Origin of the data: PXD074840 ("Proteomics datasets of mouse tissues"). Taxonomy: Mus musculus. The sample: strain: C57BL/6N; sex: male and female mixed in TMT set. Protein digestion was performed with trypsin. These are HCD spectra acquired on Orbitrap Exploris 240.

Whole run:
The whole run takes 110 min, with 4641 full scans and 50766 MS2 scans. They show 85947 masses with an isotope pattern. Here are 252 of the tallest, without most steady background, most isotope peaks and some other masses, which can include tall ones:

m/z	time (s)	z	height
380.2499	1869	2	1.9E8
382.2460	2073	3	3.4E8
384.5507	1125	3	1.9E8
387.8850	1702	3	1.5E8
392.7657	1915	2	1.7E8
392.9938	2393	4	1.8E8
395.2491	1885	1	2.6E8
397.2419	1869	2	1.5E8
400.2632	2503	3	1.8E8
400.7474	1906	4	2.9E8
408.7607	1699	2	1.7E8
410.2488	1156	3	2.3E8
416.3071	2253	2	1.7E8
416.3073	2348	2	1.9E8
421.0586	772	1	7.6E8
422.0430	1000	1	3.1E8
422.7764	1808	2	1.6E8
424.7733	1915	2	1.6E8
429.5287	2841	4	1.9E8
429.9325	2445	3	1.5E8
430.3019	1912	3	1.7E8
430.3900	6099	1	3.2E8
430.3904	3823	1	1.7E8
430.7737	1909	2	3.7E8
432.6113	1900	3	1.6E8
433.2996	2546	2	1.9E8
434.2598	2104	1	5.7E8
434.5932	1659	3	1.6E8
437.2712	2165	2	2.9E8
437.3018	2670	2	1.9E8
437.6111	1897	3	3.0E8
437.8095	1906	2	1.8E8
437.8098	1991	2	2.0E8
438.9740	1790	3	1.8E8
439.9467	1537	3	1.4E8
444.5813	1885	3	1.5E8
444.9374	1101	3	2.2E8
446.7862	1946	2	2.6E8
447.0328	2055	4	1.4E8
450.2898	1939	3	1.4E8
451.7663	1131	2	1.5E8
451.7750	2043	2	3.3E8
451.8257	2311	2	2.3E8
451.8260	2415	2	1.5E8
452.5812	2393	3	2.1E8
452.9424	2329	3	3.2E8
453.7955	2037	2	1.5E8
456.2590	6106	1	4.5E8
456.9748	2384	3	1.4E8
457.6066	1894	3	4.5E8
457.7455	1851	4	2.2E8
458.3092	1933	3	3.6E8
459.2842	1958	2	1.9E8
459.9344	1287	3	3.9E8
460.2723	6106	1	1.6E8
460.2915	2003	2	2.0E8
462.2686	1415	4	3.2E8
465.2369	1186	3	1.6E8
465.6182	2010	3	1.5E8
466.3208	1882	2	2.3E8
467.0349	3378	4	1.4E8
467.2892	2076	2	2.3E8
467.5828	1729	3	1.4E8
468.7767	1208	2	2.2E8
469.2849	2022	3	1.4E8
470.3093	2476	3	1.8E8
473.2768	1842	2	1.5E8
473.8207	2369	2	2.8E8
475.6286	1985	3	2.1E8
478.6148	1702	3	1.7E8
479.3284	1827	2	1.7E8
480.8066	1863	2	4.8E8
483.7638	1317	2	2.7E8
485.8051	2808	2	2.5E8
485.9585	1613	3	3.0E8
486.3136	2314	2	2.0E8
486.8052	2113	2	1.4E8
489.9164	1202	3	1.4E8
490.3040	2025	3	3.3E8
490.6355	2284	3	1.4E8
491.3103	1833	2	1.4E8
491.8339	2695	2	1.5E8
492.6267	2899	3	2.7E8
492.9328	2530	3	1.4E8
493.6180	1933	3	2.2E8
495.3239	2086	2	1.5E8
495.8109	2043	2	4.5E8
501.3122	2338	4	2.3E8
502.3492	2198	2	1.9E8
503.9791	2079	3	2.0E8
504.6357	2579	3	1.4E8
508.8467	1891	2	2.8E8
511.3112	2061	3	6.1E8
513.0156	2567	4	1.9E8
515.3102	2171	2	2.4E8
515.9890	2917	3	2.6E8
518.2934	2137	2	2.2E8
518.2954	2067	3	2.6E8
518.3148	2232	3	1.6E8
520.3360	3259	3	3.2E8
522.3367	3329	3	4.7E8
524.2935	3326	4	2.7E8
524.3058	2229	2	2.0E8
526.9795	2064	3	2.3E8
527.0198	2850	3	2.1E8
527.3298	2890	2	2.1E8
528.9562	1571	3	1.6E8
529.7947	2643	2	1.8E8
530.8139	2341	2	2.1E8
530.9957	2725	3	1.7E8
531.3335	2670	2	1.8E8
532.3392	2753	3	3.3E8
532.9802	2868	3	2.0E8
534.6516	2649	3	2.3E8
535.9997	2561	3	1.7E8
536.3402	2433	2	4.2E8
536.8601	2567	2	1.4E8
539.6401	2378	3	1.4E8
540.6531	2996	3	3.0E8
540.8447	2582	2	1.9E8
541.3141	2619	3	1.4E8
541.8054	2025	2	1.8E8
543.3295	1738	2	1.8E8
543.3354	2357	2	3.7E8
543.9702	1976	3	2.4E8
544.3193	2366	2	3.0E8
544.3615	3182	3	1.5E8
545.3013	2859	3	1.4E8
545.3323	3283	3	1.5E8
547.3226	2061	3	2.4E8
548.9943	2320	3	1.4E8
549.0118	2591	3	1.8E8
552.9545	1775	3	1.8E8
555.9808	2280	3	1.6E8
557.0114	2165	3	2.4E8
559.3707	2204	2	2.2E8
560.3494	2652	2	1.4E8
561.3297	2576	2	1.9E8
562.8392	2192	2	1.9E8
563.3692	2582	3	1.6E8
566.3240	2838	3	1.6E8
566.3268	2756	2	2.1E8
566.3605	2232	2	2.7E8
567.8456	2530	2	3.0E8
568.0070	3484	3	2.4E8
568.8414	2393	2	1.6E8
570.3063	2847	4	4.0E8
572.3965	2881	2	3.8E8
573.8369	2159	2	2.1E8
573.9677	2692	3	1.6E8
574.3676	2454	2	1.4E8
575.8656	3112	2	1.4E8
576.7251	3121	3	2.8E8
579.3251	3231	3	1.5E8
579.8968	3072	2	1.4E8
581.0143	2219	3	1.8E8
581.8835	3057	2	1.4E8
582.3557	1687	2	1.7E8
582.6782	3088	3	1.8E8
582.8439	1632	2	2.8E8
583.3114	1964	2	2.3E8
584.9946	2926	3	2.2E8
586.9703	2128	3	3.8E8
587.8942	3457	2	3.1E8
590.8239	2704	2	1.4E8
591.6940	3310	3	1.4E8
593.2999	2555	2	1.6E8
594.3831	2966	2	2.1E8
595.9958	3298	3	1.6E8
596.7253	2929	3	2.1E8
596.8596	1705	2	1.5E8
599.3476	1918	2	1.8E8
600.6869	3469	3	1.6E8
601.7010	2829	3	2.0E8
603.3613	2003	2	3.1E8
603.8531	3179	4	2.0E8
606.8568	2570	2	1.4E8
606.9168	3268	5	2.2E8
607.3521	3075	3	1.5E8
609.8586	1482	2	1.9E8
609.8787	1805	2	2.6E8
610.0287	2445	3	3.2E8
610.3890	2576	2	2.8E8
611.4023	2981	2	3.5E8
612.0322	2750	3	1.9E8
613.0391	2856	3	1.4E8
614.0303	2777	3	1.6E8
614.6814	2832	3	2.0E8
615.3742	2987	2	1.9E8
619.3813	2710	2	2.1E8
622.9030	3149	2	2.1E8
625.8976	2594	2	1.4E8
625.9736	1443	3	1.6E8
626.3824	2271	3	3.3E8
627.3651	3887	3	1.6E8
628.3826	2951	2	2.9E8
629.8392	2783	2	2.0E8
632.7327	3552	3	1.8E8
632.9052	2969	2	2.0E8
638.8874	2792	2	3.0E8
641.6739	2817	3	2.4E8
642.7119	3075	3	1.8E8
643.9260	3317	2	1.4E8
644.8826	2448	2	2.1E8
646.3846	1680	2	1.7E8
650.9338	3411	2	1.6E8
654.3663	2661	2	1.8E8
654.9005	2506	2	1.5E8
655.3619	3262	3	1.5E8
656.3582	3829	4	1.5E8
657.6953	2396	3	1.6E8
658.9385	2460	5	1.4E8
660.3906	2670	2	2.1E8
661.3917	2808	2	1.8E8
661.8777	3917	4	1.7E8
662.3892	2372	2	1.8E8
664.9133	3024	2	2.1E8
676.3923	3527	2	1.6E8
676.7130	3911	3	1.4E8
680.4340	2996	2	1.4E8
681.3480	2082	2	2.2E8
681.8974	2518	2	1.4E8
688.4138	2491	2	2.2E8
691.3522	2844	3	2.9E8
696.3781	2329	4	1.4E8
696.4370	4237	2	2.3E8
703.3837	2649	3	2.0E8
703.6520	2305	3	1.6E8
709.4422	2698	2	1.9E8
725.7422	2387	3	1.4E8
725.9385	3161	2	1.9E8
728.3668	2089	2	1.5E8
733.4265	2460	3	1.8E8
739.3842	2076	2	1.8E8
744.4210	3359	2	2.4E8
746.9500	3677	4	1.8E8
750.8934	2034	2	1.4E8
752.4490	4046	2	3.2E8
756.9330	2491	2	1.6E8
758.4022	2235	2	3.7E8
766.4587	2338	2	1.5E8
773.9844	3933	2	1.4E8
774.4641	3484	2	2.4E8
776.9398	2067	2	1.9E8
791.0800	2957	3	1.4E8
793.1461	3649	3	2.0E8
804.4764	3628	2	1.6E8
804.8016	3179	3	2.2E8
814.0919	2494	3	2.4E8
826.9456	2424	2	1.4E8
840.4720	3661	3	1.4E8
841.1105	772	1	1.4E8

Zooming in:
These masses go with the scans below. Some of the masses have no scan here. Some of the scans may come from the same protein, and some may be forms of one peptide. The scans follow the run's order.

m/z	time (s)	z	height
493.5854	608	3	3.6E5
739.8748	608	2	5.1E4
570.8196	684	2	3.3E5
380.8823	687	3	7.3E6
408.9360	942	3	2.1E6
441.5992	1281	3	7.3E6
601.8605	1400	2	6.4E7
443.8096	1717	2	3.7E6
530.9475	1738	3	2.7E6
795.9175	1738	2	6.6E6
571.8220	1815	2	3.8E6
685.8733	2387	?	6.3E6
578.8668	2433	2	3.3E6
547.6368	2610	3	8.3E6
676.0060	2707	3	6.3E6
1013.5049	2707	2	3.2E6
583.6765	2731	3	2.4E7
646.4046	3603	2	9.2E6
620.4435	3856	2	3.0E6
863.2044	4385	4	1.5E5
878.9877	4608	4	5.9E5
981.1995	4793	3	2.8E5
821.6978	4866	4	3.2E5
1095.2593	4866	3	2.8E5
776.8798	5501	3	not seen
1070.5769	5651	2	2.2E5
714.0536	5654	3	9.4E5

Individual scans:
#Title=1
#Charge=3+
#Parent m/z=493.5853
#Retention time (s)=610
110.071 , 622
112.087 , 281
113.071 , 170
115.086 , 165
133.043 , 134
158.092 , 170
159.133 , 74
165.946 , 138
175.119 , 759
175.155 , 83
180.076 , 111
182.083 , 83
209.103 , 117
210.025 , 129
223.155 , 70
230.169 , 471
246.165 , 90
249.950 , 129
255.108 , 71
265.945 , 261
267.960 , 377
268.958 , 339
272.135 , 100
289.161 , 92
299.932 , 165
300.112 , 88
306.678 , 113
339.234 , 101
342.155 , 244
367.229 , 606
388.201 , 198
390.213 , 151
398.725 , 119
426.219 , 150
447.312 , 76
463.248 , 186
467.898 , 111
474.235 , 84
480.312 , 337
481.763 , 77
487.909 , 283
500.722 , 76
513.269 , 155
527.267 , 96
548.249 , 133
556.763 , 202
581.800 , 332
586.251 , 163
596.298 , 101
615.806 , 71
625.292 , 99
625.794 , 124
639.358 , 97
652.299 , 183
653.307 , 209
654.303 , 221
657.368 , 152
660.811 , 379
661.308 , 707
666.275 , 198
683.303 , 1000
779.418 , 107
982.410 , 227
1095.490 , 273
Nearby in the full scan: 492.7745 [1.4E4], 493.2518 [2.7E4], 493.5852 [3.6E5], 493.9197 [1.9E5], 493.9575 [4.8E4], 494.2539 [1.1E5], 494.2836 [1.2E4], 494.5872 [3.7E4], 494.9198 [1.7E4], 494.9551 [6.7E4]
Potential peptides:
  [+229.1629]-HLC[+57.0215]RPC[+57.0215]HNR (firm)
Protein: LIM and senescent cell antigen-like-containing domain protein 1 (Lims1, Q99JW4) (or a close relative)
Interpreted peaks: 683.303 is y5+ | 175.119 is y1+ | 110.071 is H immonium | 367.229 is b1+ | 230.169 is intact tag | 480.312 is b2+ | 487.909 is p-NH3+++ | 112.087 is R-NH3 immonium | 1095.490 is y8-NH3+ | 342.155 is y5++ | 982.410 is y7-NH3+ | 556.763 is y8++ | 666.275 is y5-NH3+ | 158.092 is y1-NH3+ | 586.251 is y4+ | 390.213 is b4-NH3++ | 426.219 is y3+ | 133.043 is C(cam) immonium | 548.249 is y8-NH3++ | 398.725 is b4++ | 779.418 is b4-NH3+ | 339.234 is a1+ | 272.135 is y2-NH3+ | 527.267 is b6++ | 289.161 is y2+

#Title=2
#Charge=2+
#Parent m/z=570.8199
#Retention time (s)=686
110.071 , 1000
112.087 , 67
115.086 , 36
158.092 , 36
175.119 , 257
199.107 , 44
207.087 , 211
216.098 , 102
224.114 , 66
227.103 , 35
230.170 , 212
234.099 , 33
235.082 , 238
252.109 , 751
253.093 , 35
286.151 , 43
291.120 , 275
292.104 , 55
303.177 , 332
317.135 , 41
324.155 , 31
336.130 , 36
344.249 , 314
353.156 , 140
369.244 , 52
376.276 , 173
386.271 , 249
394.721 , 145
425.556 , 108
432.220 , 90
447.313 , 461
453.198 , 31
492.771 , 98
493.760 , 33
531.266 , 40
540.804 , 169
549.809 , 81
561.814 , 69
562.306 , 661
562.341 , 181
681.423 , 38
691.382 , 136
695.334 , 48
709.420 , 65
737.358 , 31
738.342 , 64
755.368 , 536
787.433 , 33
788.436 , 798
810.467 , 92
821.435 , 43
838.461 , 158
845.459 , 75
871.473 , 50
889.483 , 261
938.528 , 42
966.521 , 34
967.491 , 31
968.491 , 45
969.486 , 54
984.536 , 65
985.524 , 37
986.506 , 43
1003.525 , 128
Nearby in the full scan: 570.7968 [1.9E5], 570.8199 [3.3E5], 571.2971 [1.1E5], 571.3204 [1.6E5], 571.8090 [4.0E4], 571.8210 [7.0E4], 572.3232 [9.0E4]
Potential peptides:
  [+229.1629]-RPPEEQR (firm)
Protein: Elongin-B (Elob, P62869)
Interpreted peaks: 562.306 is p-NH3++ | 755.368 is y6+ | 303.177 is y2+ | 175.119 is y1+ | 386.271 is b1+ | 230.170 is intact tag | 838.461 is b5+ | 810.467 is a5+ | 432.220 is y3+ | 561.814 is p-H2O++ | 112.087 is R-NH3 immonium | 709.420 is b4+ | 738.342 is y6-NH3+ | 286.151 is y2-NH3+ | 821.435 is b5-NH3+ | 938.528 is a6+ | 681.423 is a4+ | 158.092 is y1-NH3+ | 966.521 is b6+ | 324.155 is internal PPE | 737.358 is y6-H2O+ | 453.198 is internal PPEE

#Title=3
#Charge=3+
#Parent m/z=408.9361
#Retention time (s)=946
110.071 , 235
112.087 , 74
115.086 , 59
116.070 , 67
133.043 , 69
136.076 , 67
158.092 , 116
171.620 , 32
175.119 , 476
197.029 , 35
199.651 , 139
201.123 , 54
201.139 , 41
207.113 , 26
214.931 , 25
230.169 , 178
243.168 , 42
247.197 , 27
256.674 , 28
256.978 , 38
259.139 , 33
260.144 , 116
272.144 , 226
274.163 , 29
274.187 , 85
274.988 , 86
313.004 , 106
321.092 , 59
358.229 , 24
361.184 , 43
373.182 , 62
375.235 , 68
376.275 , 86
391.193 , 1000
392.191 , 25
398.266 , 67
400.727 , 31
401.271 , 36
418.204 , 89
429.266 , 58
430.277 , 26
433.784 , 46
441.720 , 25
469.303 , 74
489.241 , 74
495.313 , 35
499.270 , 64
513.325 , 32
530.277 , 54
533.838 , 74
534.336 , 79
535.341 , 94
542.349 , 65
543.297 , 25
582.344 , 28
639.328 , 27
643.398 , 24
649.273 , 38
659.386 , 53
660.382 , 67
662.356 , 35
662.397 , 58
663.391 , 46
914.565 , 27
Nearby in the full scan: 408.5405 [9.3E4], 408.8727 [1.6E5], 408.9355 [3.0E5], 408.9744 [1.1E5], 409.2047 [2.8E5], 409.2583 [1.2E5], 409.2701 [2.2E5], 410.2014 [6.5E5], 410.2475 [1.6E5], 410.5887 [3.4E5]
Potential peptides:
  [+229.1629]-K[+229.1629]AHAAIR (good)
Protein: Large ribosomal subunit protein uL18 (Rpl5, P47962)
Interpreted peaks: 175.119 is y1+ | 110.071 is H immonium | 230.169 is intact tag | 158.092 is y1-NH3+ | 469.303 is b5++ | 112.087 is R-NH3 immonium | 398.266 is b3++ | 433.784 is b4++ | 430.277 is y4+

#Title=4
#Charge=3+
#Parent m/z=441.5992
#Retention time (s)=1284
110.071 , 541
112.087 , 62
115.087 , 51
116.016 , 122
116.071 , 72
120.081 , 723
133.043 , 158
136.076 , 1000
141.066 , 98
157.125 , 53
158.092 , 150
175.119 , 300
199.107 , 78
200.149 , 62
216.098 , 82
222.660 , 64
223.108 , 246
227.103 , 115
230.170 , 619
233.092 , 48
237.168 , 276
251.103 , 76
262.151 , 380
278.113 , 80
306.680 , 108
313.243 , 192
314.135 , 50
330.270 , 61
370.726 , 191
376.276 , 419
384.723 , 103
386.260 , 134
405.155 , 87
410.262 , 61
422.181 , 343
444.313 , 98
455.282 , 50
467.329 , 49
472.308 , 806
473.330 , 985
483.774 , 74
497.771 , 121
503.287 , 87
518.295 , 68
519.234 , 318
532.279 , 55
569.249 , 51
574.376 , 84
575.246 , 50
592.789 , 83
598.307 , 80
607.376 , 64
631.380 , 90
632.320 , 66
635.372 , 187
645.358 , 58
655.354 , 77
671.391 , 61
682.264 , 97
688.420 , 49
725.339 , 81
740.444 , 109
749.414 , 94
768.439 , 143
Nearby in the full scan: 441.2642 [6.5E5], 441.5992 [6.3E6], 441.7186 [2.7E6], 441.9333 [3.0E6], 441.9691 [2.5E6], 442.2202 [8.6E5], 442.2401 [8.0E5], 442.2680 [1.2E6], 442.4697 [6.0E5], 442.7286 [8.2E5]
Potential peptides:
  NK[+229.1629]YNTPK[+229.1629] (firm)
Protein: Large ribosomal subunit protein uL18 (Rpl5, P47962)
Interpreted peaks: 136.076 is Y immonium | 473.330 is y2+ | 472.308 is b2+ | 230.170 is intact tag | 376.276 is y1+ | 237.168 is y2++ | 635.372 is b3+ | 444.313 is a2+ | 749.414 is b4+ | 574.376 is y3+ | 607.376 is a3+ | 671.391 is y4-NH3+ | 455.282 is b2-NH3+ | 688.420 is y4+

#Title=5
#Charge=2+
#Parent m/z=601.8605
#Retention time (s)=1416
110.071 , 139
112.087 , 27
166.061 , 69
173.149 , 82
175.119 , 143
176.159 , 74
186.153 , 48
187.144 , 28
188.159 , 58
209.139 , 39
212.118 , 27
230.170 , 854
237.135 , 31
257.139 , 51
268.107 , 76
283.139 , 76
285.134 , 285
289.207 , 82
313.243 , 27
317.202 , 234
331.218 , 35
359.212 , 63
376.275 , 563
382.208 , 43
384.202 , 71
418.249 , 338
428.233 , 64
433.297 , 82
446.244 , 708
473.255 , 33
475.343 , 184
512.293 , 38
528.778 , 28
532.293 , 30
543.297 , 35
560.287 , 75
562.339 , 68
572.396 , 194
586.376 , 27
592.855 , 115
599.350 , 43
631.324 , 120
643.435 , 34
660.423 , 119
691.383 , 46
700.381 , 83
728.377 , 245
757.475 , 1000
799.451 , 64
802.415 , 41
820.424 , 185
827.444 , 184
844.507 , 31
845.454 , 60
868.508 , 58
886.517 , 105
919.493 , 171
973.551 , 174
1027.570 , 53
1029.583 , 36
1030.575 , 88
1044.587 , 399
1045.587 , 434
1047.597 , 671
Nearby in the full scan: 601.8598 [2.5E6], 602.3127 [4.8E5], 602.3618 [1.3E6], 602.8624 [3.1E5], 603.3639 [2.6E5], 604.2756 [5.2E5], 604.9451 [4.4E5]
Potential peptides:
  [+229.1629]-ENSAPVK[+229.1629] (good)
Protein: Peripheral plasma membrane protein CASK (Cask, O70589)
Interpreted peaks: 230.170 is intact tag | 376.275 is y1+ | 728.377 is b5+ | 572.396 is y3+ | 475.343 is y2+ | 827.444 is b6+ | 631.324 is b4+ | 592.855 is p-H2O++ | 700.381 is a5+ | 560.287 is b3+ | 799.451 is a6+ | 359.212 is b1+ | 331.218 is a1+ | 643.435 is y4+ | 473.255 is b2+ | 844.507 is y6+ | 532.293 is a3+
Likely co-fragmented peptide: [+229.1629]-SEPGQVK[+229.1629], 2+, precursor 601.86. Ions: 446.244 is b2+ | 543.297 is b3+ | 660.423 is y4+ | 757.475 is y5+ | 886.517 is y6+

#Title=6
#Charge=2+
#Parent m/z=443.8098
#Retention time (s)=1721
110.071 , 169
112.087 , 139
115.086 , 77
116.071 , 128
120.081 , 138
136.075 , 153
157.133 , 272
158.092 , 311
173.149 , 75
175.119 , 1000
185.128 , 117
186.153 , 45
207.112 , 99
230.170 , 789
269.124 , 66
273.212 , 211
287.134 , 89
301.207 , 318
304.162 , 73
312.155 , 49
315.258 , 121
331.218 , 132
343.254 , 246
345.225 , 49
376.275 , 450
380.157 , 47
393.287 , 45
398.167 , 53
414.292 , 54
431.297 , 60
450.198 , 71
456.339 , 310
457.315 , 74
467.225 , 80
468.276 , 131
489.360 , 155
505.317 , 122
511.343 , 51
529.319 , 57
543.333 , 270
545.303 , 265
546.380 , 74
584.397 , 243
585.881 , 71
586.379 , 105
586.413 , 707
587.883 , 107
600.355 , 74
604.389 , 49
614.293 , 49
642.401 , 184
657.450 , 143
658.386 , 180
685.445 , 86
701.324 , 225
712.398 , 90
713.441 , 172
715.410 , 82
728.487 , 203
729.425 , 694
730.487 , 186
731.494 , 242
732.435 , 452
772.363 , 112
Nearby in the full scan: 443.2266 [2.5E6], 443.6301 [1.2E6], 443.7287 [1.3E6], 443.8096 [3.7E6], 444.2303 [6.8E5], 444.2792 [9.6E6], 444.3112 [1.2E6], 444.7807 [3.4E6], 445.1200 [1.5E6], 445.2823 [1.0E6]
Potential peptides: no reliable match

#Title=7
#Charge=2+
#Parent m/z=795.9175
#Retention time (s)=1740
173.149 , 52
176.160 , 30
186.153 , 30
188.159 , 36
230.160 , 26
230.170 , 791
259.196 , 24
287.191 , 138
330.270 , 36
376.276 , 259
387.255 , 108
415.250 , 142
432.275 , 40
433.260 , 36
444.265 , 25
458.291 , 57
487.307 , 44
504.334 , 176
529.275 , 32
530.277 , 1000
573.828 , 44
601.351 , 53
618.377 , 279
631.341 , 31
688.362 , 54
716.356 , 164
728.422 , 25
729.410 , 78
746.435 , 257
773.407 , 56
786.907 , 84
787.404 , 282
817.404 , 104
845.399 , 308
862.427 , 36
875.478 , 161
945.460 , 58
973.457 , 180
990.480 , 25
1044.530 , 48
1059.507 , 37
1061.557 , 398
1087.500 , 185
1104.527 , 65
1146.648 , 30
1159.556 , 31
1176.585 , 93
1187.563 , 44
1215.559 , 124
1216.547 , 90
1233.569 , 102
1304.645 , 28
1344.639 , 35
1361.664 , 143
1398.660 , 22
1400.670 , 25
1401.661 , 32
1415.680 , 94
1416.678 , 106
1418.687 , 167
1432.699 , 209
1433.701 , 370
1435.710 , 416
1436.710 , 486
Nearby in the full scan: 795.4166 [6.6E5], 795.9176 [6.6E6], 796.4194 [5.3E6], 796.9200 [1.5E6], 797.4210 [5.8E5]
Potential peptides:
  [+229.1629]-GQDWEQNQK[+229.1629] (firm)
Protein: Deaminated glutathione amidase (Nit1, Q8VDK1)
Interpreted peaks: 530.277 is b3+ | 230.170 is intact tag | 1061.557 is y6+ | 845.399 is b5+ | 787.404 is p-NH3++ | 618.377 is y3+ | 376.276 is y1+ | 746.435 is y4+ | 1087.500 is b7+ | 973.457 is b6+ | 504.334 is y2+ | 716.356 is b4+ | 875.478 is y5+ | 415.250 is b2+ | 287.191 is b1+ | 1215.559 is b8+ | 387.255 is a2+ | 817.404 is a5+ | 1176.585 is y7+ | 786.907 is p-H2O++ | 729.410 is y4-NH3+ | 945.460 is a6+ | 688.362 is a4+ | 601.351 is y3-NH3+ | 1044.530 is y6-NH3+ | 1187.563 is a8+ | 487.307 is y2-NH3+ | 1059.507 is a7+ | 1159.556 is y7-NH3+ | 1304.645 is y8+ | 728.422 is y4-H2O+ | 259.196 is a1+

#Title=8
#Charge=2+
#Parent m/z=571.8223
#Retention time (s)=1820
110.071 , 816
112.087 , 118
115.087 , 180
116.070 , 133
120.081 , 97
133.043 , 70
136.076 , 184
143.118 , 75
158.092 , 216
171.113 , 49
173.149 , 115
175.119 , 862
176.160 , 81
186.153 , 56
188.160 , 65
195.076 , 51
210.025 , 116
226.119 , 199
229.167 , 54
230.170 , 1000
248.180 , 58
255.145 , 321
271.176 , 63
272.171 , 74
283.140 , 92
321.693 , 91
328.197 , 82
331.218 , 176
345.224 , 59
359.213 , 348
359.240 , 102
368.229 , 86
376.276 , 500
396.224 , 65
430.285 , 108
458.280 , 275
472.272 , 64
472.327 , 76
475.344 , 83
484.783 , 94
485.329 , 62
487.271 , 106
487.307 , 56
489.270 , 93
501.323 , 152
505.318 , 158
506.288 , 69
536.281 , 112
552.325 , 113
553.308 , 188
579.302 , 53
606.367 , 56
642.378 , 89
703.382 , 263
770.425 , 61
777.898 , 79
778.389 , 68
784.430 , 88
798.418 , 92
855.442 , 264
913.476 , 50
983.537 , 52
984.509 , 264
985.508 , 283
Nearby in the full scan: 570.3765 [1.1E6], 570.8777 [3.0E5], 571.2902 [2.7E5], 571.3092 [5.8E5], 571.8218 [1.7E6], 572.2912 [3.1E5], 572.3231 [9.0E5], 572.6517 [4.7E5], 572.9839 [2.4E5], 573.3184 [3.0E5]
Potential peptides:
  [+229.1629]-EVDPQGLR (firm)
Protein: Dynamin-2 (Dnm2, P39054) (or a close relative)
Interpreted peaks: 230.170 is intact tag | 175.119 is y1+ | 359.213 is b1+ | 458.280 is b2+ | 855.442 is b6+ | 158.092 is y1-NH3+ | 553.308 is y5-NH3+ | 331.218 is a1+ | 112.087 is R-NH3 immonium | 430.285 is a2+ | 798.418 is b5+ | 283.140 is internal PQG | 784.430 is y7+ | 328.197 is y3-NH3+ | 396.224 is internal PQGL | 271.176 is y2-NH3+ | 770.425 is a5+ | 345.224 is y3+

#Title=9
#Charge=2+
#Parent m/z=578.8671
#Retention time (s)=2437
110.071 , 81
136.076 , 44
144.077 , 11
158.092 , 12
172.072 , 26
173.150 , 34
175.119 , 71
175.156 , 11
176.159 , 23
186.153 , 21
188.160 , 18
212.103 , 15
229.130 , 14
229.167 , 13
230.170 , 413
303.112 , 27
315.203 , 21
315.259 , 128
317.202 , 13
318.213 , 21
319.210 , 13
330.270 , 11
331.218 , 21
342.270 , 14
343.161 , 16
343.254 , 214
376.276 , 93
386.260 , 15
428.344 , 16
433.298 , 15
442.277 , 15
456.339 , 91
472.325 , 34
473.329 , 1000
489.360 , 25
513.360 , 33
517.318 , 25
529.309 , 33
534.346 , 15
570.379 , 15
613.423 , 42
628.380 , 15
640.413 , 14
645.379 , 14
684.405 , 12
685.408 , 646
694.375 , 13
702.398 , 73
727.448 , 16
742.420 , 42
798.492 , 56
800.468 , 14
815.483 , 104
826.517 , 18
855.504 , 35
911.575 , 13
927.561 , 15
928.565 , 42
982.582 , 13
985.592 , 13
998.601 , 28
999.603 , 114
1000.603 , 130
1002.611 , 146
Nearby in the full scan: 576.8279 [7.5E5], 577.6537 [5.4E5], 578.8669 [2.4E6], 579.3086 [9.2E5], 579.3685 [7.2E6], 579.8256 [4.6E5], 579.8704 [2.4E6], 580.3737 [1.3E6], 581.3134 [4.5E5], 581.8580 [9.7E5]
Potential peptides:
  [+229.1629]-TVSPALIAR (firm)
Protein: Cullin-associated NEDD8-dissociated protein 1 (Cand1, Q6ZQ38)
Interpreted peaks: 685.408 is b5+ | 230.170 is intact tag | 175.119 is y1+ | 798.492 is b6+ | 472.325 is y4+ | 517.318 is b3+ | 331.218 is b1+ | 826.517 is y8+ | 727.448 is y7+ | 229.130 is y2-NH3+ | 640.413 is y6+ | 911.575 is b7+ | 158.092 is y1-NH3+

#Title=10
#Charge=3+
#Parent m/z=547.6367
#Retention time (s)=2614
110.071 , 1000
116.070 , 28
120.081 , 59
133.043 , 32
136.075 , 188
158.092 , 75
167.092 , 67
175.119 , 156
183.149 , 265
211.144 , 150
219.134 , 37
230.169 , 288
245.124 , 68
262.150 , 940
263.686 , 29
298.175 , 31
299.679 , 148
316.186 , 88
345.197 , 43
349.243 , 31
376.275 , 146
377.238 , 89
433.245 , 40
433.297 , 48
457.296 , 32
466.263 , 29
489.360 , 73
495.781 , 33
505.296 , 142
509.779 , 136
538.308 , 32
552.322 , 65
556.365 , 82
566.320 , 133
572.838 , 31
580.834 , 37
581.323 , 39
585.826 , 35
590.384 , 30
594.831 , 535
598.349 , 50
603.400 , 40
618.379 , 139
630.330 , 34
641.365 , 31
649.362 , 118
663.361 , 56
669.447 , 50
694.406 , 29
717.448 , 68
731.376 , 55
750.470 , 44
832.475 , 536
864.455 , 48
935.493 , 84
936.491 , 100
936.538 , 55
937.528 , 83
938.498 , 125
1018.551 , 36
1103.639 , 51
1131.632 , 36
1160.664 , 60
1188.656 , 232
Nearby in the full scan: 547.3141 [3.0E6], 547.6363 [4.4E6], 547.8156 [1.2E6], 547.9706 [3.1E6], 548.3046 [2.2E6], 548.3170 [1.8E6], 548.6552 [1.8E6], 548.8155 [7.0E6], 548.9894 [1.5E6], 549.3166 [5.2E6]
Potential peptides:
  [+229.1629]-RPDLYGSLGHPLS (firm)
Protein: Deaminated glutathione amidase (Nit1, Q8VDK1)
Interpreted peaks: 110.071 is H immonium | 594.831 is b9++ | 230.169 is intact tag | 1188.656 is b9+ | 136.075 is Y immonium | 299.679 is b3++ | 509.779 is b7++ | 566.320 is b8++ | 316.186 is y3+ | 1160.664 is a9+ | 663.361 is b10++ | 1103.639 is a8+ | 598.349 is b3+ | 581.323 is b3-NH3+ | 219.134 is y2+ | 1018.551 is b7+ | 1131.632 is b8+ | 585.826 is b9-H2O++ | 298.175 is y3-H2O+ | 694.406 is b4-NH3+ | 466.263 is b6++

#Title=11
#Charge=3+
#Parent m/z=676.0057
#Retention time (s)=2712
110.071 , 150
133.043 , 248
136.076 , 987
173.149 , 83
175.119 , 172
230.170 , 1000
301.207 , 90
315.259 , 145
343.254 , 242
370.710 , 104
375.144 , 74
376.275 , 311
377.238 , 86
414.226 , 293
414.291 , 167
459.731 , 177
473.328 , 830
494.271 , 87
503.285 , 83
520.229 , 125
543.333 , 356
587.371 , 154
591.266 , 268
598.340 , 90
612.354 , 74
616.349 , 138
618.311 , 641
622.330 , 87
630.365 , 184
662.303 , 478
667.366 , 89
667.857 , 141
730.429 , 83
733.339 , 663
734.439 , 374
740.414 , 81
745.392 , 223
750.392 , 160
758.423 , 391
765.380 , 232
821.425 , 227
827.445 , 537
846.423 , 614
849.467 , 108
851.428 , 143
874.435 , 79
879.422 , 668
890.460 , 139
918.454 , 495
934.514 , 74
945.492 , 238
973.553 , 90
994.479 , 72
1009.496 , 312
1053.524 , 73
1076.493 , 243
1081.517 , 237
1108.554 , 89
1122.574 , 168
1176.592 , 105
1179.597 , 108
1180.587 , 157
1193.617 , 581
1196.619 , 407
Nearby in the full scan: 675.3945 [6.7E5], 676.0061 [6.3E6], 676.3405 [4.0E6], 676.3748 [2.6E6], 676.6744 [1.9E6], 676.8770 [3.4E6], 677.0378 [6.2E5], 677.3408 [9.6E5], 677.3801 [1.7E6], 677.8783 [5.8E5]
Potential peptides:
  [+229.1629]-AIESQC[+57.0215]YVIAAAQC[+57.0215]GR (firm)
Protein: Deaminated glutathione amidase (Nit1, Q8VDK1)
Interpreted peaks: 230.170 is intact tag | 136.076 is Y immonium | 733.339 is y7+ | 846.423 is y8+ | 918.454 is b6+ | 662.303 is y6+ | 758.423 is b5+ | 543.333 is b3+ | 591.266 is y5+ | 133.043 is C(cam) immonium | 945.492 is y9+ | 1081.517 is b7+ | 630.365 is b4+ | 175.119 is y1+ | 414.291 is b2+ | 1180.587 is b8+ | 890.460 is a6+ | 520.229 is y4+ | 301.207 is b1+ | 1108.554 is y10+ | 730.429 is a5+ | 740.414 is b5-H2O+ | 375.144 is y3-NH3+ | 612.354 is b4-H2O+ | 1053.524 is a7+
Likely co-fragmented peptide: [+229.1629]-LC[+57.0215]DFNPK[+229.1629], 2+, precursor 676.38. Ions: 376.275 is y1+ | 473.328 is y2+ | 503.285 is b2+ | 587.371 is y3+ | 618.311 is b3+ | 734.439 is y4+ | 765.380 is b4+ | 849.467 is y5+ | 879.422 is b5+ | 1009.496 is y6+

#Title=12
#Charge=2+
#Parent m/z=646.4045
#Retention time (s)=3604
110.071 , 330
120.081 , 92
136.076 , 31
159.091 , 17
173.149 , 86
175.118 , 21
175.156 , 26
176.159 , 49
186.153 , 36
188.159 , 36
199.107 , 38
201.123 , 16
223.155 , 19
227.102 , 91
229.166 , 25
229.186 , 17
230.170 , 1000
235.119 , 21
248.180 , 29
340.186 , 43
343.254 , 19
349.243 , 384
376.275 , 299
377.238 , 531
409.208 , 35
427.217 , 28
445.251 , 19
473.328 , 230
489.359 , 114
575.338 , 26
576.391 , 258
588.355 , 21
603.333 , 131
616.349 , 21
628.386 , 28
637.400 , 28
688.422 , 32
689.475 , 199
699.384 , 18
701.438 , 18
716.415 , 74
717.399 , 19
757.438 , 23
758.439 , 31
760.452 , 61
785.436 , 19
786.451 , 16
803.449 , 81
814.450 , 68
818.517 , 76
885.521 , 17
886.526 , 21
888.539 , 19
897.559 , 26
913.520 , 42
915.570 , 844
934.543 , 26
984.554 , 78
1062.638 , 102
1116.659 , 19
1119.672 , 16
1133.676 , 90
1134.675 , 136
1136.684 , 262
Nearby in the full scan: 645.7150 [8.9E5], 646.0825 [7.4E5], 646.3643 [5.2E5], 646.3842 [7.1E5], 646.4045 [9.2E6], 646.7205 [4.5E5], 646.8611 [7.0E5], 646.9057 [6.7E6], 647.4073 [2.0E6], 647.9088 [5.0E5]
Potential peptides:
  [+229.1629]-FPELSLK[+229.1629] (firm)
Protein: Deaminated glutathione amidase (Nit1, Q8VDK1)
Interpreted peaks: 230.170 is intact tag | 915.570 is y6+ | 377.238 is b1+ | 349.243 is a1+ | 376.275 is y1+ | 576.391 is y3+ | 689.475 is y4+ | 603.333 is b3+ | 489.359 is y2+ | 120.081 is F immonium | 227.102 is internal PE | 803.449 is b5+ | 818.517 is y5+ | 716.415 is b4+ | 340.186 is internal PEL | 199.107 is internal PE-CO | 688.422 is a4+ | 427.217 is internal PELS | 637.400 is p-H2O++ | 897.559 is y6-H2O+ | 575.338 is a3+ | 785.436 is b5-H2O+ | 201.123 is internal LS

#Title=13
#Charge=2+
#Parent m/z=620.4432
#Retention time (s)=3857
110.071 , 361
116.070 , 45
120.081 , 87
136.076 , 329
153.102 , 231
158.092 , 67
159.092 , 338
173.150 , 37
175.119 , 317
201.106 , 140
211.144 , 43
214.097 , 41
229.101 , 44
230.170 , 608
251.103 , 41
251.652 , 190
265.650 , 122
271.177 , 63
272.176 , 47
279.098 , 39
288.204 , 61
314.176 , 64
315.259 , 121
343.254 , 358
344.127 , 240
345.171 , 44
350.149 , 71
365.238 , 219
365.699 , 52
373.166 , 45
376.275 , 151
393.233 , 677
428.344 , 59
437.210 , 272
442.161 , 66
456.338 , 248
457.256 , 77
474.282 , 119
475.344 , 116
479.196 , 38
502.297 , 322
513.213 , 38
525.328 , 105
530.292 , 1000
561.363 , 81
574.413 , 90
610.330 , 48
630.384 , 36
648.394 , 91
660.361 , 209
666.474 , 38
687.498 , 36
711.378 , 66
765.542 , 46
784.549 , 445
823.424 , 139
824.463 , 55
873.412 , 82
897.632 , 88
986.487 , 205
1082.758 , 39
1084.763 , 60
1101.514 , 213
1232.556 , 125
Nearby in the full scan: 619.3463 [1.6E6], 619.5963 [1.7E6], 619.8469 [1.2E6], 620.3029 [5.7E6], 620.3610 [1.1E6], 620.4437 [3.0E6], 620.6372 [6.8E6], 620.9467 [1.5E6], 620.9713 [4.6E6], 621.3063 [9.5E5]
Potential peptides:
  [+229.1629]-IIPLVVK[+229.1629] (firm)
Protein: Cullin-associated NEDD8-dissociated protein 1 (Cand1, Q6ZQ38) (or a close relative)
Interpreted peaks: 230.170 is intact tag | 784.549 is y5+ | 343.254 is b1+ | 456.338 is b2+ | 376.275 is y1+ | 315.259 is a1+ | 475.344 is y2+ | 574.413 is y3+ | 897.632 is y6+ | 428.344 is a2+ | 765.542 is b5+ | 666.474 is b4+ | 687.498 is y4+
Likely co-fragmented peptide: [+229.1629]-YHPMDYYWWLR, 3+, precursor 620.30. Ions: 175.119 is y1+ | 288.204 is y2+ | 474.282 is y3+ | 530.292 is b2+ | 660.361 is y4+ | 823.424 is y5+ | 873.412 is b5+ | 986.487 is y6+ | 1101.514 is y7+ | 1232.556 is y8+

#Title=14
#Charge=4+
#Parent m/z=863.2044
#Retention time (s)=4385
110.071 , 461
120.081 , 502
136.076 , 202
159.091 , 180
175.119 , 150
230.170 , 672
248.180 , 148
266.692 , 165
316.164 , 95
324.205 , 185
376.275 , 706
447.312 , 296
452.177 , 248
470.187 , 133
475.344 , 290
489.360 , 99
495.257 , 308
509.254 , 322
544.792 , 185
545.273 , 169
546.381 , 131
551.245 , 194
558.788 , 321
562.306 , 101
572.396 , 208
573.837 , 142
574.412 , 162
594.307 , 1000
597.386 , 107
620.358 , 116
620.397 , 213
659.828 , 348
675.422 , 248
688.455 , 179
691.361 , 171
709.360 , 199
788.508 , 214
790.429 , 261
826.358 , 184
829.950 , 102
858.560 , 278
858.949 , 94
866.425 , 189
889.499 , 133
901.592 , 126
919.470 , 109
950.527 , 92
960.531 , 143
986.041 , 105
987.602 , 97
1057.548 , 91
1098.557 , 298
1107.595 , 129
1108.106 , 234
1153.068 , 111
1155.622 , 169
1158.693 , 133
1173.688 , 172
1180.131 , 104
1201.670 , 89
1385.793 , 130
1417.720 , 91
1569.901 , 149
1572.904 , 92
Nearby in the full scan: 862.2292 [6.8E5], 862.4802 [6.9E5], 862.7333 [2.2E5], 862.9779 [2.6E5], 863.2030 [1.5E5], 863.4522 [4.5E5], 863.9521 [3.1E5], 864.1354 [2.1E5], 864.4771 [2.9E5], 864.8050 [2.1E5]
Potential peptides:
  [+229.1629]-NYIMDFQVGK[+229.1629]EFEEDLTGIDDRK[+229.1629] (tentative)
Protein: Retinol-binding protein 1 (Rbp1, Q00915), if the peptide is right
Interpreted peaks: 376.275 is y1+ | 230.170 is intact tag | 120.081 is F immonium | 136.076 is Y immonium | 866.425 is b5+ | 324.205 is y3++ | 266.692 is y2++ | 573.837 is y8++ | 620.358 is b3+ | 858.949 is p-NH3++++

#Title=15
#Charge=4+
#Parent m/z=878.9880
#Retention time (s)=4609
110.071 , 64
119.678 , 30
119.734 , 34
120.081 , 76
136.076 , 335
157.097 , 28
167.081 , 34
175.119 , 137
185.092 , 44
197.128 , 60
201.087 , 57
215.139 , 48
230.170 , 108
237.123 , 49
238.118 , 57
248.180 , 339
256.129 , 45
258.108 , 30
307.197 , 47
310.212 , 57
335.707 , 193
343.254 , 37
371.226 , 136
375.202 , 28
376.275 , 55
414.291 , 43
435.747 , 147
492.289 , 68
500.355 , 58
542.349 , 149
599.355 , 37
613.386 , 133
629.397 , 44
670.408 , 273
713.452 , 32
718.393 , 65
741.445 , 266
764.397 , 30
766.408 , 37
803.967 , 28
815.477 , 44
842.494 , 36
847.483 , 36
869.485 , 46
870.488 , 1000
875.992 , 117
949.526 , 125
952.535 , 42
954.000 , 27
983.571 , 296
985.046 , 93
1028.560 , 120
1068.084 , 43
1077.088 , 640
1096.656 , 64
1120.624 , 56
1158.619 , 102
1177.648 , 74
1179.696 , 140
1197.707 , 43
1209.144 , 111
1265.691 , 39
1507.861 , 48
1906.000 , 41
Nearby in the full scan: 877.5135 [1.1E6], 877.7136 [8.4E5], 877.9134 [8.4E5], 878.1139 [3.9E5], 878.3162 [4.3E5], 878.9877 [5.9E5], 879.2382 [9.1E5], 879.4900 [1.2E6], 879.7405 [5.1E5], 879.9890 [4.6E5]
Potential peptides:
  [+229.1629]-LAQAGAEILTYPSAFGSVTGPAHWEVLLRAR selected as M+2 (good)
Protein: Deaminated glutathione amidase (Nit1, Q8VDK1)
Interpreted peaks: 870.488 is b7+ | 136.076 is Y immonium | 983.571 is b8+ | 670.408 is b5+ | 741.445 is b6+ | 542.349 is b3+ | 175.119 is y1+ | 613.386 is b4+ | 230.170 is intact tag | 120.081 is F immonium | 110.071 is H immonium | 1096.656 is b9+ | 197.128 is internal LT-H2O | 201.087 is internal AE | 238.118 is internal PSA-H2O | 215.139 is internal LT | 256.129 is internal PSA | 185.092 is internal PS | 414.291 is b2+ | 1197.707 is b10+ | 343.254 is b1+ | 842.494 is a7+ | 167.081 is internal PS-H2O | 713.452 is a6+ | 258.108 is internal GAE | 157.097 is internal PS-CO

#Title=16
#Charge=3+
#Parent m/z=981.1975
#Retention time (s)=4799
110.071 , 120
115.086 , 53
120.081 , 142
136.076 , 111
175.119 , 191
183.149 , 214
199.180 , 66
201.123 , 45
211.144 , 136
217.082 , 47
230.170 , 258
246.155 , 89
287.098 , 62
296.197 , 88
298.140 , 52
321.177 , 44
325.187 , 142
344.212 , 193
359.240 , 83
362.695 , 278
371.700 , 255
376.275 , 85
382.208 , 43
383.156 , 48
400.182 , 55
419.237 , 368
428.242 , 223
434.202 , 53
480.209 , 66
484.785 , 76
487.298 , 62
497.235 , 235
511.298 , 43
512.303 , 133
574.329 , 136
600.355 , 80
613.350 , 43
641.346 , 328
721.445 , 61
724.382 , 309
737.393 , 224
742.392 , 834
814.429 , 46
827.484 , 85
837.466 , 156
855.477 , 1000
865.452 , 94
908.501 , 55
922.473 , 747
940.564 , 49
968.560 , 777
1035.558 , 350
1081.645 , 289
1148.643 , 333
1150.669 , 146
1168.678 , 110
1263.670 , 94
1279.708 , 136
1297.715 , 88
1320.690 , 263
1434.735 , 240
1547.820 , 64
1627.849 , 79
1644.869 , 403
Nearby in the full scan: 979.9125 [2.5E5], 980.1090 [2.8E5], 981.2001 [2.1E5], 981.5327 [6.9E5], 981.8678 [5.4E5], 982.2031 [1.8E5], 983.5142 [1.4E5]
Potential peptides:
  [+229.1629]-NPAETLLLSEPLNGDLLGQYSQLAR (firm)
Protein: Deaminated glutathione amidase (Nit1, Q8VDK1)
Interpreted peaks: 855.477 is b6+ | 742.392 is b5+ | 968.560 is b7+ | 922.473 is y8+ | 1644.869 is y15+ | 1035.558 is y9+ | 1148.643 is y10+ | 641.346 is b4+ | 724.382 is b5-H2O+ | 1081.645 is b8+ | 1320.690 is y12+ | 230.170 is intact tag | 1434.735 is y13+ | 497.235 is internal PLNGD | 737.393 is y6+ | 183.149 is internal PL-CO | 344.212 is b1+ | 175.119 is y1+ | 837.466 is b6-H2O+ | 1150.669 is b9-H2O+ | 325.187 is internal PLN | 574.329 is y5+ | 1279.708 is b10-H2O+ | 211.144 is internal PL | 512.303 is b3+ | 136.076 is Y immonium | 1168.678 is b9+ | 1263.670 is y11+ | 865.452 is y7+ | 246.155 is y2+ | 1297.715 is b10+ | 827.484 is a6+ | 359.240 is y3+ | 1627.849 is y15-NH3+ | 1547.820 is y14+ | 487.298 is y4+ | 287.098 is internal NGD | 400.182 is internal LNGD | 298.140 is internal PAE | 940.564 is a7+ | 217.082 is internal SE | 814.429 is y15-NH3++ | 201.123 is internal LS | 382.208 is internal PLNG | 613.350 is a4+

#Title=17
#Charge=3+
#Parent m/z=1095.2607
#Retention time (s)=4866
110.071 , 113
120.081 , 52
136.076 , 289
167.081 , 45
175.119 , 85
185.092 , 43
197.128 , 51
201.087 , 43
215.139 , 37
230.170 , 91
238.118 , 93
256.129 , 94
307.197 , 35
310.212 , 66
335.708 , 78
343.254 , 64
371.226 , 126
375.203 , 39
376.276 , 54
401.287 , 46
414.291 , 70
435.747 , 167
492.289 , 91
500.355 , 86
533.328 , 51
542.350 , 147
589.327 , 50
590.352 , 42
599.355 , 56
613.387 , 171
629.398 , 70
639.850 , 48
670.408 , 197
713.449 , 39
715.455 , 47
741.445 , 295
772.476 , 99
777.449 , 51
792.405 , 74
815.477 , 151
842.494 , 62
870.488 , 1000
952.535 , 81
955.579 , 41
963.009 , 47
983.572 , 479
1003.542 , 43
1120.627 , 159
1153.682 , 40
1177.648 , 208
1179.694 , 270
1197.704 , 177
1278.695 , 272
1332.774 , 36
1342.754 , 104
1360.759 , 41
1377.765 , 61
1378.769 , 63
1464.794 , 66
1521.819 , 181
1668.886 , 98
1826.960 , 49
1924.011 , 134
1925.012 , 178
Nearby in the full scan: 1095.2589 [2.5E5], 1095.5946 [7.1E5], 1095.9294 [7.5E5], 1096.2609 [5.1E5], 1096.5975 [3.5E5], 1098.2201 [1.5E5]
Potential peptides:
  [+229.1629]-LAQAGAEILTYPSAFGSVTGPAHWEVLLR (firm)
Protein: Deaminated glutathione amidase (Nit1, Q8VDK1)
Interpreted peaks: 870.488 is b7+ | 983.572 is b8+ | 741.445 is b6+ | 136.076 is Y immonium | 1278.695 is y11+ | 1179.694 is b10-H2O+ | 1177.648 is y10+ | 670.408 is b5+ | 1521.819 is y14+ | 1925.012 is y18+ M+1 | 1197.704 is b10+ | 613.387 is b4+ | 1120.627 is y9+ | 815.477 is y6+ | 542.350 is b3+ | 1924.011 is y18+ | 110.071 is H immonium | 1342.754 is b11-H2O+ | 1668.886 is y15+ | 256.129 is internal PSA | 238.118 is internal PSA-H2O | 230.170 is intact tag | 500.355 is y4+ | 175.119 is y1+ | 952.535 is y7+ | 414.291 is b2+ | 629.398 is y5+ | 1464.794 is y13+ | 343.254 is b1+ | 1378.769 is y12+ M+1 | 842.494 is a7+ | 1377.765 is y12+ | 120.081 is F immonium | 197.128 is internal LT-H2O | 589.327 is y10++ | 1826.960 is y17+ | 639.850 is y11++ | 401.287 is y3+ | 167.081 is internal PS-H2O | 185.092 is internal PS | 201.087 is internal AE | 955.579 is a8+ | 1360.759 is b11+ | 713.449 is a6+ | 215.139 is internal LT | 1332.774 is a11+
Likely co-fragmented peptide: [+229.1629]-GVFPFPEVSQHELSEINQFVGPLEK[+229.1629], 3+, precursor 1095.92. Ions: 376.276 is y1+ | 533.328 is b3+ | 715.455 is y4+ | 772.476 is y5+ | 777.449 is b5+ | 1003.542 is b7+

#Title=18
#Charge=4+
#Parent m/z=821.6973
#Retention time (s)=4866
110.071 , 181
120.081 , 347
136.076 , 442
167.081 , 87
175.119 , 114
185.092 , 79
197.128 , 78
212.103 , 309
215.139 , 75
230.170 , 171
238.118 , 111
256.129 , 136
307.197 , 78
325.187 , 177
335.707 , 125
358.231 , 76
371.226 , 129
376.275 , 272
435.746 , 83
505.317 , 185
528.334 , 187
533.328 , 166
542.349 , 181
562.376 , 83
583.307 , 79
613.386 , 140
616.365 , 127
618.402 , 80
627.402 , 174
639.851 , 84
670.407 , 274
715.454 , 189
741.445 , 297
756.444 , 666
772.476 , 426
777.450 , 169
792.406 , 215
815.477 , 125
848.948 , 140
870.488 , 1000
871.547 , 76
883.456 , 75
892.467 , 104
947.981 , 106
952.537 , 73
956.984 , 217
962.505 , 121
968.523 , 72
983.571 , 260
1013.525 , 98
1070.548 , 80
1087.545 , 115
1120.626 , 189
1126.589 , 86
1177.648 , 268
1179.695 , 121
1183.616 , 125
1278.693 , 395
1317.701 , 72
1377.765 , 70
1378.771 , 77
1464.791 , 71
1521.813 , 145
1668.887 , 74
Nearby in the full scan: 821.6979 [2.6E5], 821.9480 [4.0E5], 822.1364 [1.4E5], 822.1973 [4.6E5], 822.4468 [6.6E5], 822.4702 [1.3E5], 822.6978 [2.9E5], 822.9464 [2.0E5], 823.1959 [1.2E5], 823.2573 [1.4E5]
Same neutral mass as scan 17, at another charge and at about the same time. The peaks in common include that scan's y9+, y10+, y11+, y11++, y12+, y13+, y14+ and y15+.
Potential peptides:
  [+229.1629]-LAQAGAEILTYPSAFGSVTGPAHWEVLLR (firm)
Protein: Deaminated glutathione amidase (Nit1, Q8VDK1)
Interpreted peaks: 870.488 is b7+ | 136.076 is Y immonium | 1278.693 is y11+ | 120.081 is F immonium | 741.445 is b6+ | 670.407 is b5+ | 1177.648 is y10+ | 983.571 is b8+ | 1120.626 is y9+ | 542.349 is b3+ | 110.071 is H immonium | 230.170 is intact tag | 1521.813 is y14+ | 613.386 is b4+ | 256.129 is internal PSA | 815.477 is y6+ | 1179.695 is b10-H2O+ | 962.505 is y18++ | 175.119 is y1+ | 238.118 is internal PSA-H2O | 167.081 is internal PS-H2O | 639.851 is y11++ | 185.092 is internal PS | 197.128 is internal LT-H2O | 1378.771 is y12+ M+1 | 215.139 is internal LT | 1668.887 is y15+ | 952.537 is y7+ | 1464.791 is y13+ | 1377.765 is y12+

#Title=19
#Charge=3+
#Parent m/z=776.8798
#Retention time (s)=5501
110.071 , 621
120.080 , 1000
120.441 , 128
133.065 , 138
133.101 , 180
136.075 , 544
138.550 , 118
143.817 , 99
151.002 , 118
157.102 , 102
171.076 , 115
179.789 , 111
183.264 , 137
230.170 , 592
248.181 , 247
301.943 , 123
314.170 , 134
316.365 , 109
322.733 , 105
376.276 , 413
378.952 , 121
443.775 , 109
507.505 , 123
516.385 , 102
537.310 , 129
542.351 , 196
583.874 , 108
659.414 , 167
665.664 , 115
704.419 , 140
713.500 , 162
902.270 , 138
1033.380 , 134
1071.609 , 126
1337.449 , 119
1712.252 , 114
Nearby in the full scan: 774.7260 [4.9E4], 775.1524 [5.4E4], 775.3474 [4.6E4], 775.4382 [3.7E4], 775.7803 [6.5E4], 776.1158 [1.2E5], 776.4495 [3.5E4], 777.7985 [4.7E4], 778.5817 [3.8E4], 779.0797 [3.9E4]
Potential peptides: no confident match

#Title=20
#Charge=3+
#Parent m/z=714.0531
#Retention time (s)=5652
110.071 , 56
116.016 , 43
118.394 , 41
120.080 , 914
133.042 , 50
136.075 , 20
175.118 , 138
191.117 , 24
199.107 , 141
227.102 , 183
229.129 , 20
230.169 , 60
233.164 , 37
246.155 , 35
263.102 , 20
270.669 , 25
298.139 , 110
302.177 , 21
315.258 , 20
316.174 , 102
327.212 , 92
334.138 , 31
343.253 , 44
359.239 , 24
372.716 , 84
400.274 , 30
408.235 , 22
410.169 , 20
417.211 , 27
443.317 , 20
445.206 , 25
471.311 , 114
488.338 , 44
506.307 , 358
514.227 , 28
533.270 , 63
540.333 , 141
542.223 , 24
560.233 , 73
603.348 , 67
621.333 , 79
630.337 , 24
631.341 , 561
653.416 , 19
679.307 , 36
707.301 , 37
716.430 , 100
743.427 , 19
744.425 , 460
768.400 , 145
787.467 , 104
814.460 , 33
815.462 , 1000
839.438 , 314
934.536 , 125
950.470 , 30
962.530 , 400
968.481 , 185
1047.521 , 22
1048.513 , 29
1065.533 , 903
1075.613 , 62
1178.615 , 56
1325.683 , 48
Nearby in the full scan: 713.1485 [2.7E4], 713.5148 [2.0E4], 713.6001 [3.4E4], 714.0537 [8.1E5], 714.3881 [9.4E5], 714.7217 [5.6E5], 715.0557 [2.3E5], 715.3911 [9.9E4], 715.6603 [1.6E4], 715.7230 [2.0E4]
Potential peptides:
  [+229.1629]-LGAC[+57.0215]LAFLPEAFDFIAR (firm)
Protein: Deaminated glutathione amidase (Nit1, Q8VDK1)
Interpreted peaks: 815.462 is b6+ | 120.080 is F immonium | 1065.533 is y9+ | 631.341 is b4+ | 744.425 is b5+ | 962.530 is b7+ | 506.307 is y4+ | 839.438 is y7+ | 968.481 is y8+ | 227.102 is internal PE | 768.400 is y6+ | 199.107 is internal PE-CO | 175.118 is y1+ | 934.536 is a7+ | 471.311 is b3+ | 298.139 is internal PEA | 787.467 is a6+ | 716.430 is a5+ | 621.333 is y5+ | 560.233 is internal PEAFD | 603.348 is a4+ | 533.270 is y9++ | 1075.613 is b8+ | 230.169 is intact tag | 1178.615 is y10+ | 133.042 is C(cam) immonium | 1325.683 is y11+ | 343.253 is b1+ | 707.301 is internal PEAFDF | 246.155 is y2+ | 334.138 is internal AFD | 950.470 is y8-H2O+ | 400.274 is b2+ | 1048.513 is y9-NH3+ | 445.206 is internal PEAF | 359.239 is y3+ | 1047.521 is y9-H2O+ | 315.258 is a1+ | 443.317 is a3+ | 410.169 is internal FDF | 263.102 is internal FD | 229.129 is y2-NH3+

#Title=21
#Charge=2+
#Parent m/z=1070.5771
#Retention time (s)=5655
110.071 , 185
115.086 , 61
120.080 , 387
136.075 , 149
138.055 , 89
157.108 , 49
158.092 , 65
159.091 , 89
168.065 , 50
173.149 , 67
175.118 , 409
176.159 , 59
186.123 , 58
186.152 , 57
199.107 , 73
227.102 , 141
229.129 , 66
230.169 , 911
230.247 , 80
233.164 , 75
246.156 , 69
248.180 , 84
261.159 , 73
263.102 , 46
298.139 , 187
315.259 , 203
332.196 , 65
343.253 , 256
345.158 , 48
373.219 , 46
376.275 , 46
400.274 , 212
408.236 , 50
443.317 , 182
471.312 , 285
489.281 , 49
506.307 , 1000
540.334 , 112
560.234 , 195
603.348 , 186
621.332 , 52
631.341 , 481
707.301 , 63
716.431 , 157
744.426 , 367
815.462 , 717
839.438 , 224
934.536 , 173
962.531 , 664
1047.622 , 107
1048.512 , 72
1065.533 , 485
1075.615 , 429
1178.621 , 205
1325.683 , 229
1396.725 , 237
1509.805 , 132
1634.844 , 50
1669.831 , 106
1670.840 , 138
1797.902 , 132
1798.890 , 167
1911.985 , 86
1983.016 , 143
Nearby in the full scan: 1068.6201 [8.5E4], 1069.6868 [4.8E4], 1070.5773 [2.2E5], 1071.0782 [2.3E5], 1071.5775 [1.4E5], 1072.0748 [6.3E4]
The same neutral mass as scan 20, in a different charge state and at about the same time. The peaks in common include scan 20's y1+, y2+, y4+, y5+, y7+, y9+, y10+ and y11+.
Potential peptides:
  [+229.1629]-LGAC[+57.0215]LAFLPEAFDFIAR (firm)
Protein: Deaminated glutathione amidase (Nit1, Q8VDK1)
Interpreted peaks: 506.307 is y4+ | 230.169 is intact tag | 815.462 is b6+ | 962.531 is b7+ | 1065.533 is y9+ | 631.341 is b4+ | 1075.615 is b8+ | 175.118 is y1+ | 120.080 is F immonium | 744.426 is b5+ | 471.312 is b3+ | 343.253 is b1+ | 1396.725 is y12+ | 1325.683 is y11+ | 839.438 is y7+ | 400.274 is b2+ | 1178.621 is y10+ | 315.259 is a1+ | 560.234 is internal PEAFD | 298.139 is internal PEA | 603.348 is a4+ | 443.317 is a3+ | 934.536 is a7+ | 1798.890 is y16+ M+1 | 716.431 is a5+ | 227.102 is internal PE | 1670.840 is y14+ M+1 | 1509.805 is y13+ | 1797.902 is y16+ | 1047.622 is a8+ | 1669.831 is y14+ | 233.164 is internal FL-CO | 261.159 is internal FL | 199.107 is internal PE-CO | 1048.512 is y9-NH3+ | 246.156 is y2+ | 229.129 is y2-NH3+ | 332.196 is internal LAF | 158.092 is y1-NH3+ | 707.301 is internal PEAFDF | 621.332 is y5+ | 1634.844 is b13+ | 157.108 is y1-H2O+ | 489.281 is y4-NH3+ | 345.158 is internal AC[+57.0215]L | 263.102 is internal FD

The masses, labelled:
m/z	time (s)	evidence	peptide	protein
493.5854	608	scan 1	[+229.1629]-HLC[+57.0215]RPC[+57.0215]HNR	Lims1 (or a close relative)
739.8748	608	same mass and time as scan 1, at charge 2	[+229.1629]-HLC[+57.0215]RPC[+57.0215]HNR	Lims1 (or a close relative)
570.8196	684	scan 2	[+229.1629]-RPPEEQR	Elob
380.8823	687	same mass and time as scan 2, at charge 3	[+229.1629]-RPPEEQR	Elob
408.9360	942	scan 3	[+229.1629]-K[+229.1629]AHAAIR	Rpl5
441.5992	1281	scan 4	NK[+229.1629]YNTPK[+229.1629]	Rpl5
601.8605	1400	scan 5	[+229.1629]-ENSAPVK[+229.1629]	Cask
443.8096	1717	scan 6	unlabelled	-
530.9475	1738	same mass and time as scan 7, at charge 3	[+229.1629]-GQDWEQNQK[+229.1629]	Nit1
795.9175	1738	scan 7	[+229.1629]-GQDWEQNQK[+229.1629]	Nit1
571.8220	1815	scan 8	[+229.1629]-EVDPQGLR	Dnm2 (or a close relative)
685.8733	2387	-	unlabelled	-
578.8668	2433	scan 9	[+229.1629]-TVSPALIAR	Cand1
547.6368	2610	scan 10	[+229.1629]-RPDLYGSLGHPLS	Nit1
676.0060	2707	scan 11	[+229.1629]-AIESQC[+57.0215]YVIAAAQC[+57.0215]GR	Nit1
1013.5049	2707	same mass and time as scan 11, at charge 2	[+229.1629]-AIESQC[+57.0215]YVIAAAQC[+57.0215]GR	Nit1
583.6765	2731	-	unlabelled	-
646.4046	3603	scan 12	[+229.1629]-FPELSLK[+229.1629]	Nit1
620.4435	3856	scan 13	[+229.1629]-IIPLVVK[+229.1629]	Cand1 (or a close relative)
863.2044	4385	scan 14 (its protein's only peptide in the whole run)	[+229.1629]-NYIMDFQVGK[+229.1629]EFEEDLTGIDDRK[+229.1629] (uncertain)	Rbp1, if the peptide is right (rests on one peptide)
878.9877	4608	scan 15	[+229.1629]-LAQAGAEILTYPSAFGSVTGPAHWEVLLRAR selected as M+2	Nit1
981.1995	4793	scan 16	[+229.1629]-NPAETLLLSEPLNGDLLGQYSQLAR	Nit1
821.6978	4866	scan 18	[+229.1629]-LAQAGAEILTYPSAFGSVTGPAHWEVLLR	Nit1
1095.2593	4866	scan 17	[+229.1629]-LAQAGAEILTYPSAFGSVTGPAHWEVLLR	Nit1
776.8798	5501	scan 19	unlabelled	-
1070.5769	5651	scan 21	[+229.1629]-LGAC[+57.0215]LAFLPEAFDFIAR	Nit1
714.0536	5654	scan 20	[+229.1629]-LGAC[+57.0215]LAFLPEAFDFIAR	Nit1

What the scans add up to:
- Scans 3 and 4: 2 peptides of Large ribosomal subunit protein uL18 (Rpl5, P47962). These scans cover residues 42-48 and 242-248 of its 297 residues.
- Scans 7, 10, 11, 12, 15, 16, 17, 18, 20 and 21: 8 peptides of Deaminated glutathione amidase (Nit1, Q8VDK1). These scans cover residues 73-114, 129-137, 204-257 and 311-323 of its 323 residues.
- Scans 9 and 13: 2 peptides of Cullin-associated NEDD8-dissociated protein 1 (Cand1, Q6ZQ38). These scans cover residues 256-262 and 374-382 of its 1230 residues. 1 of the peptides could also come from a close relative.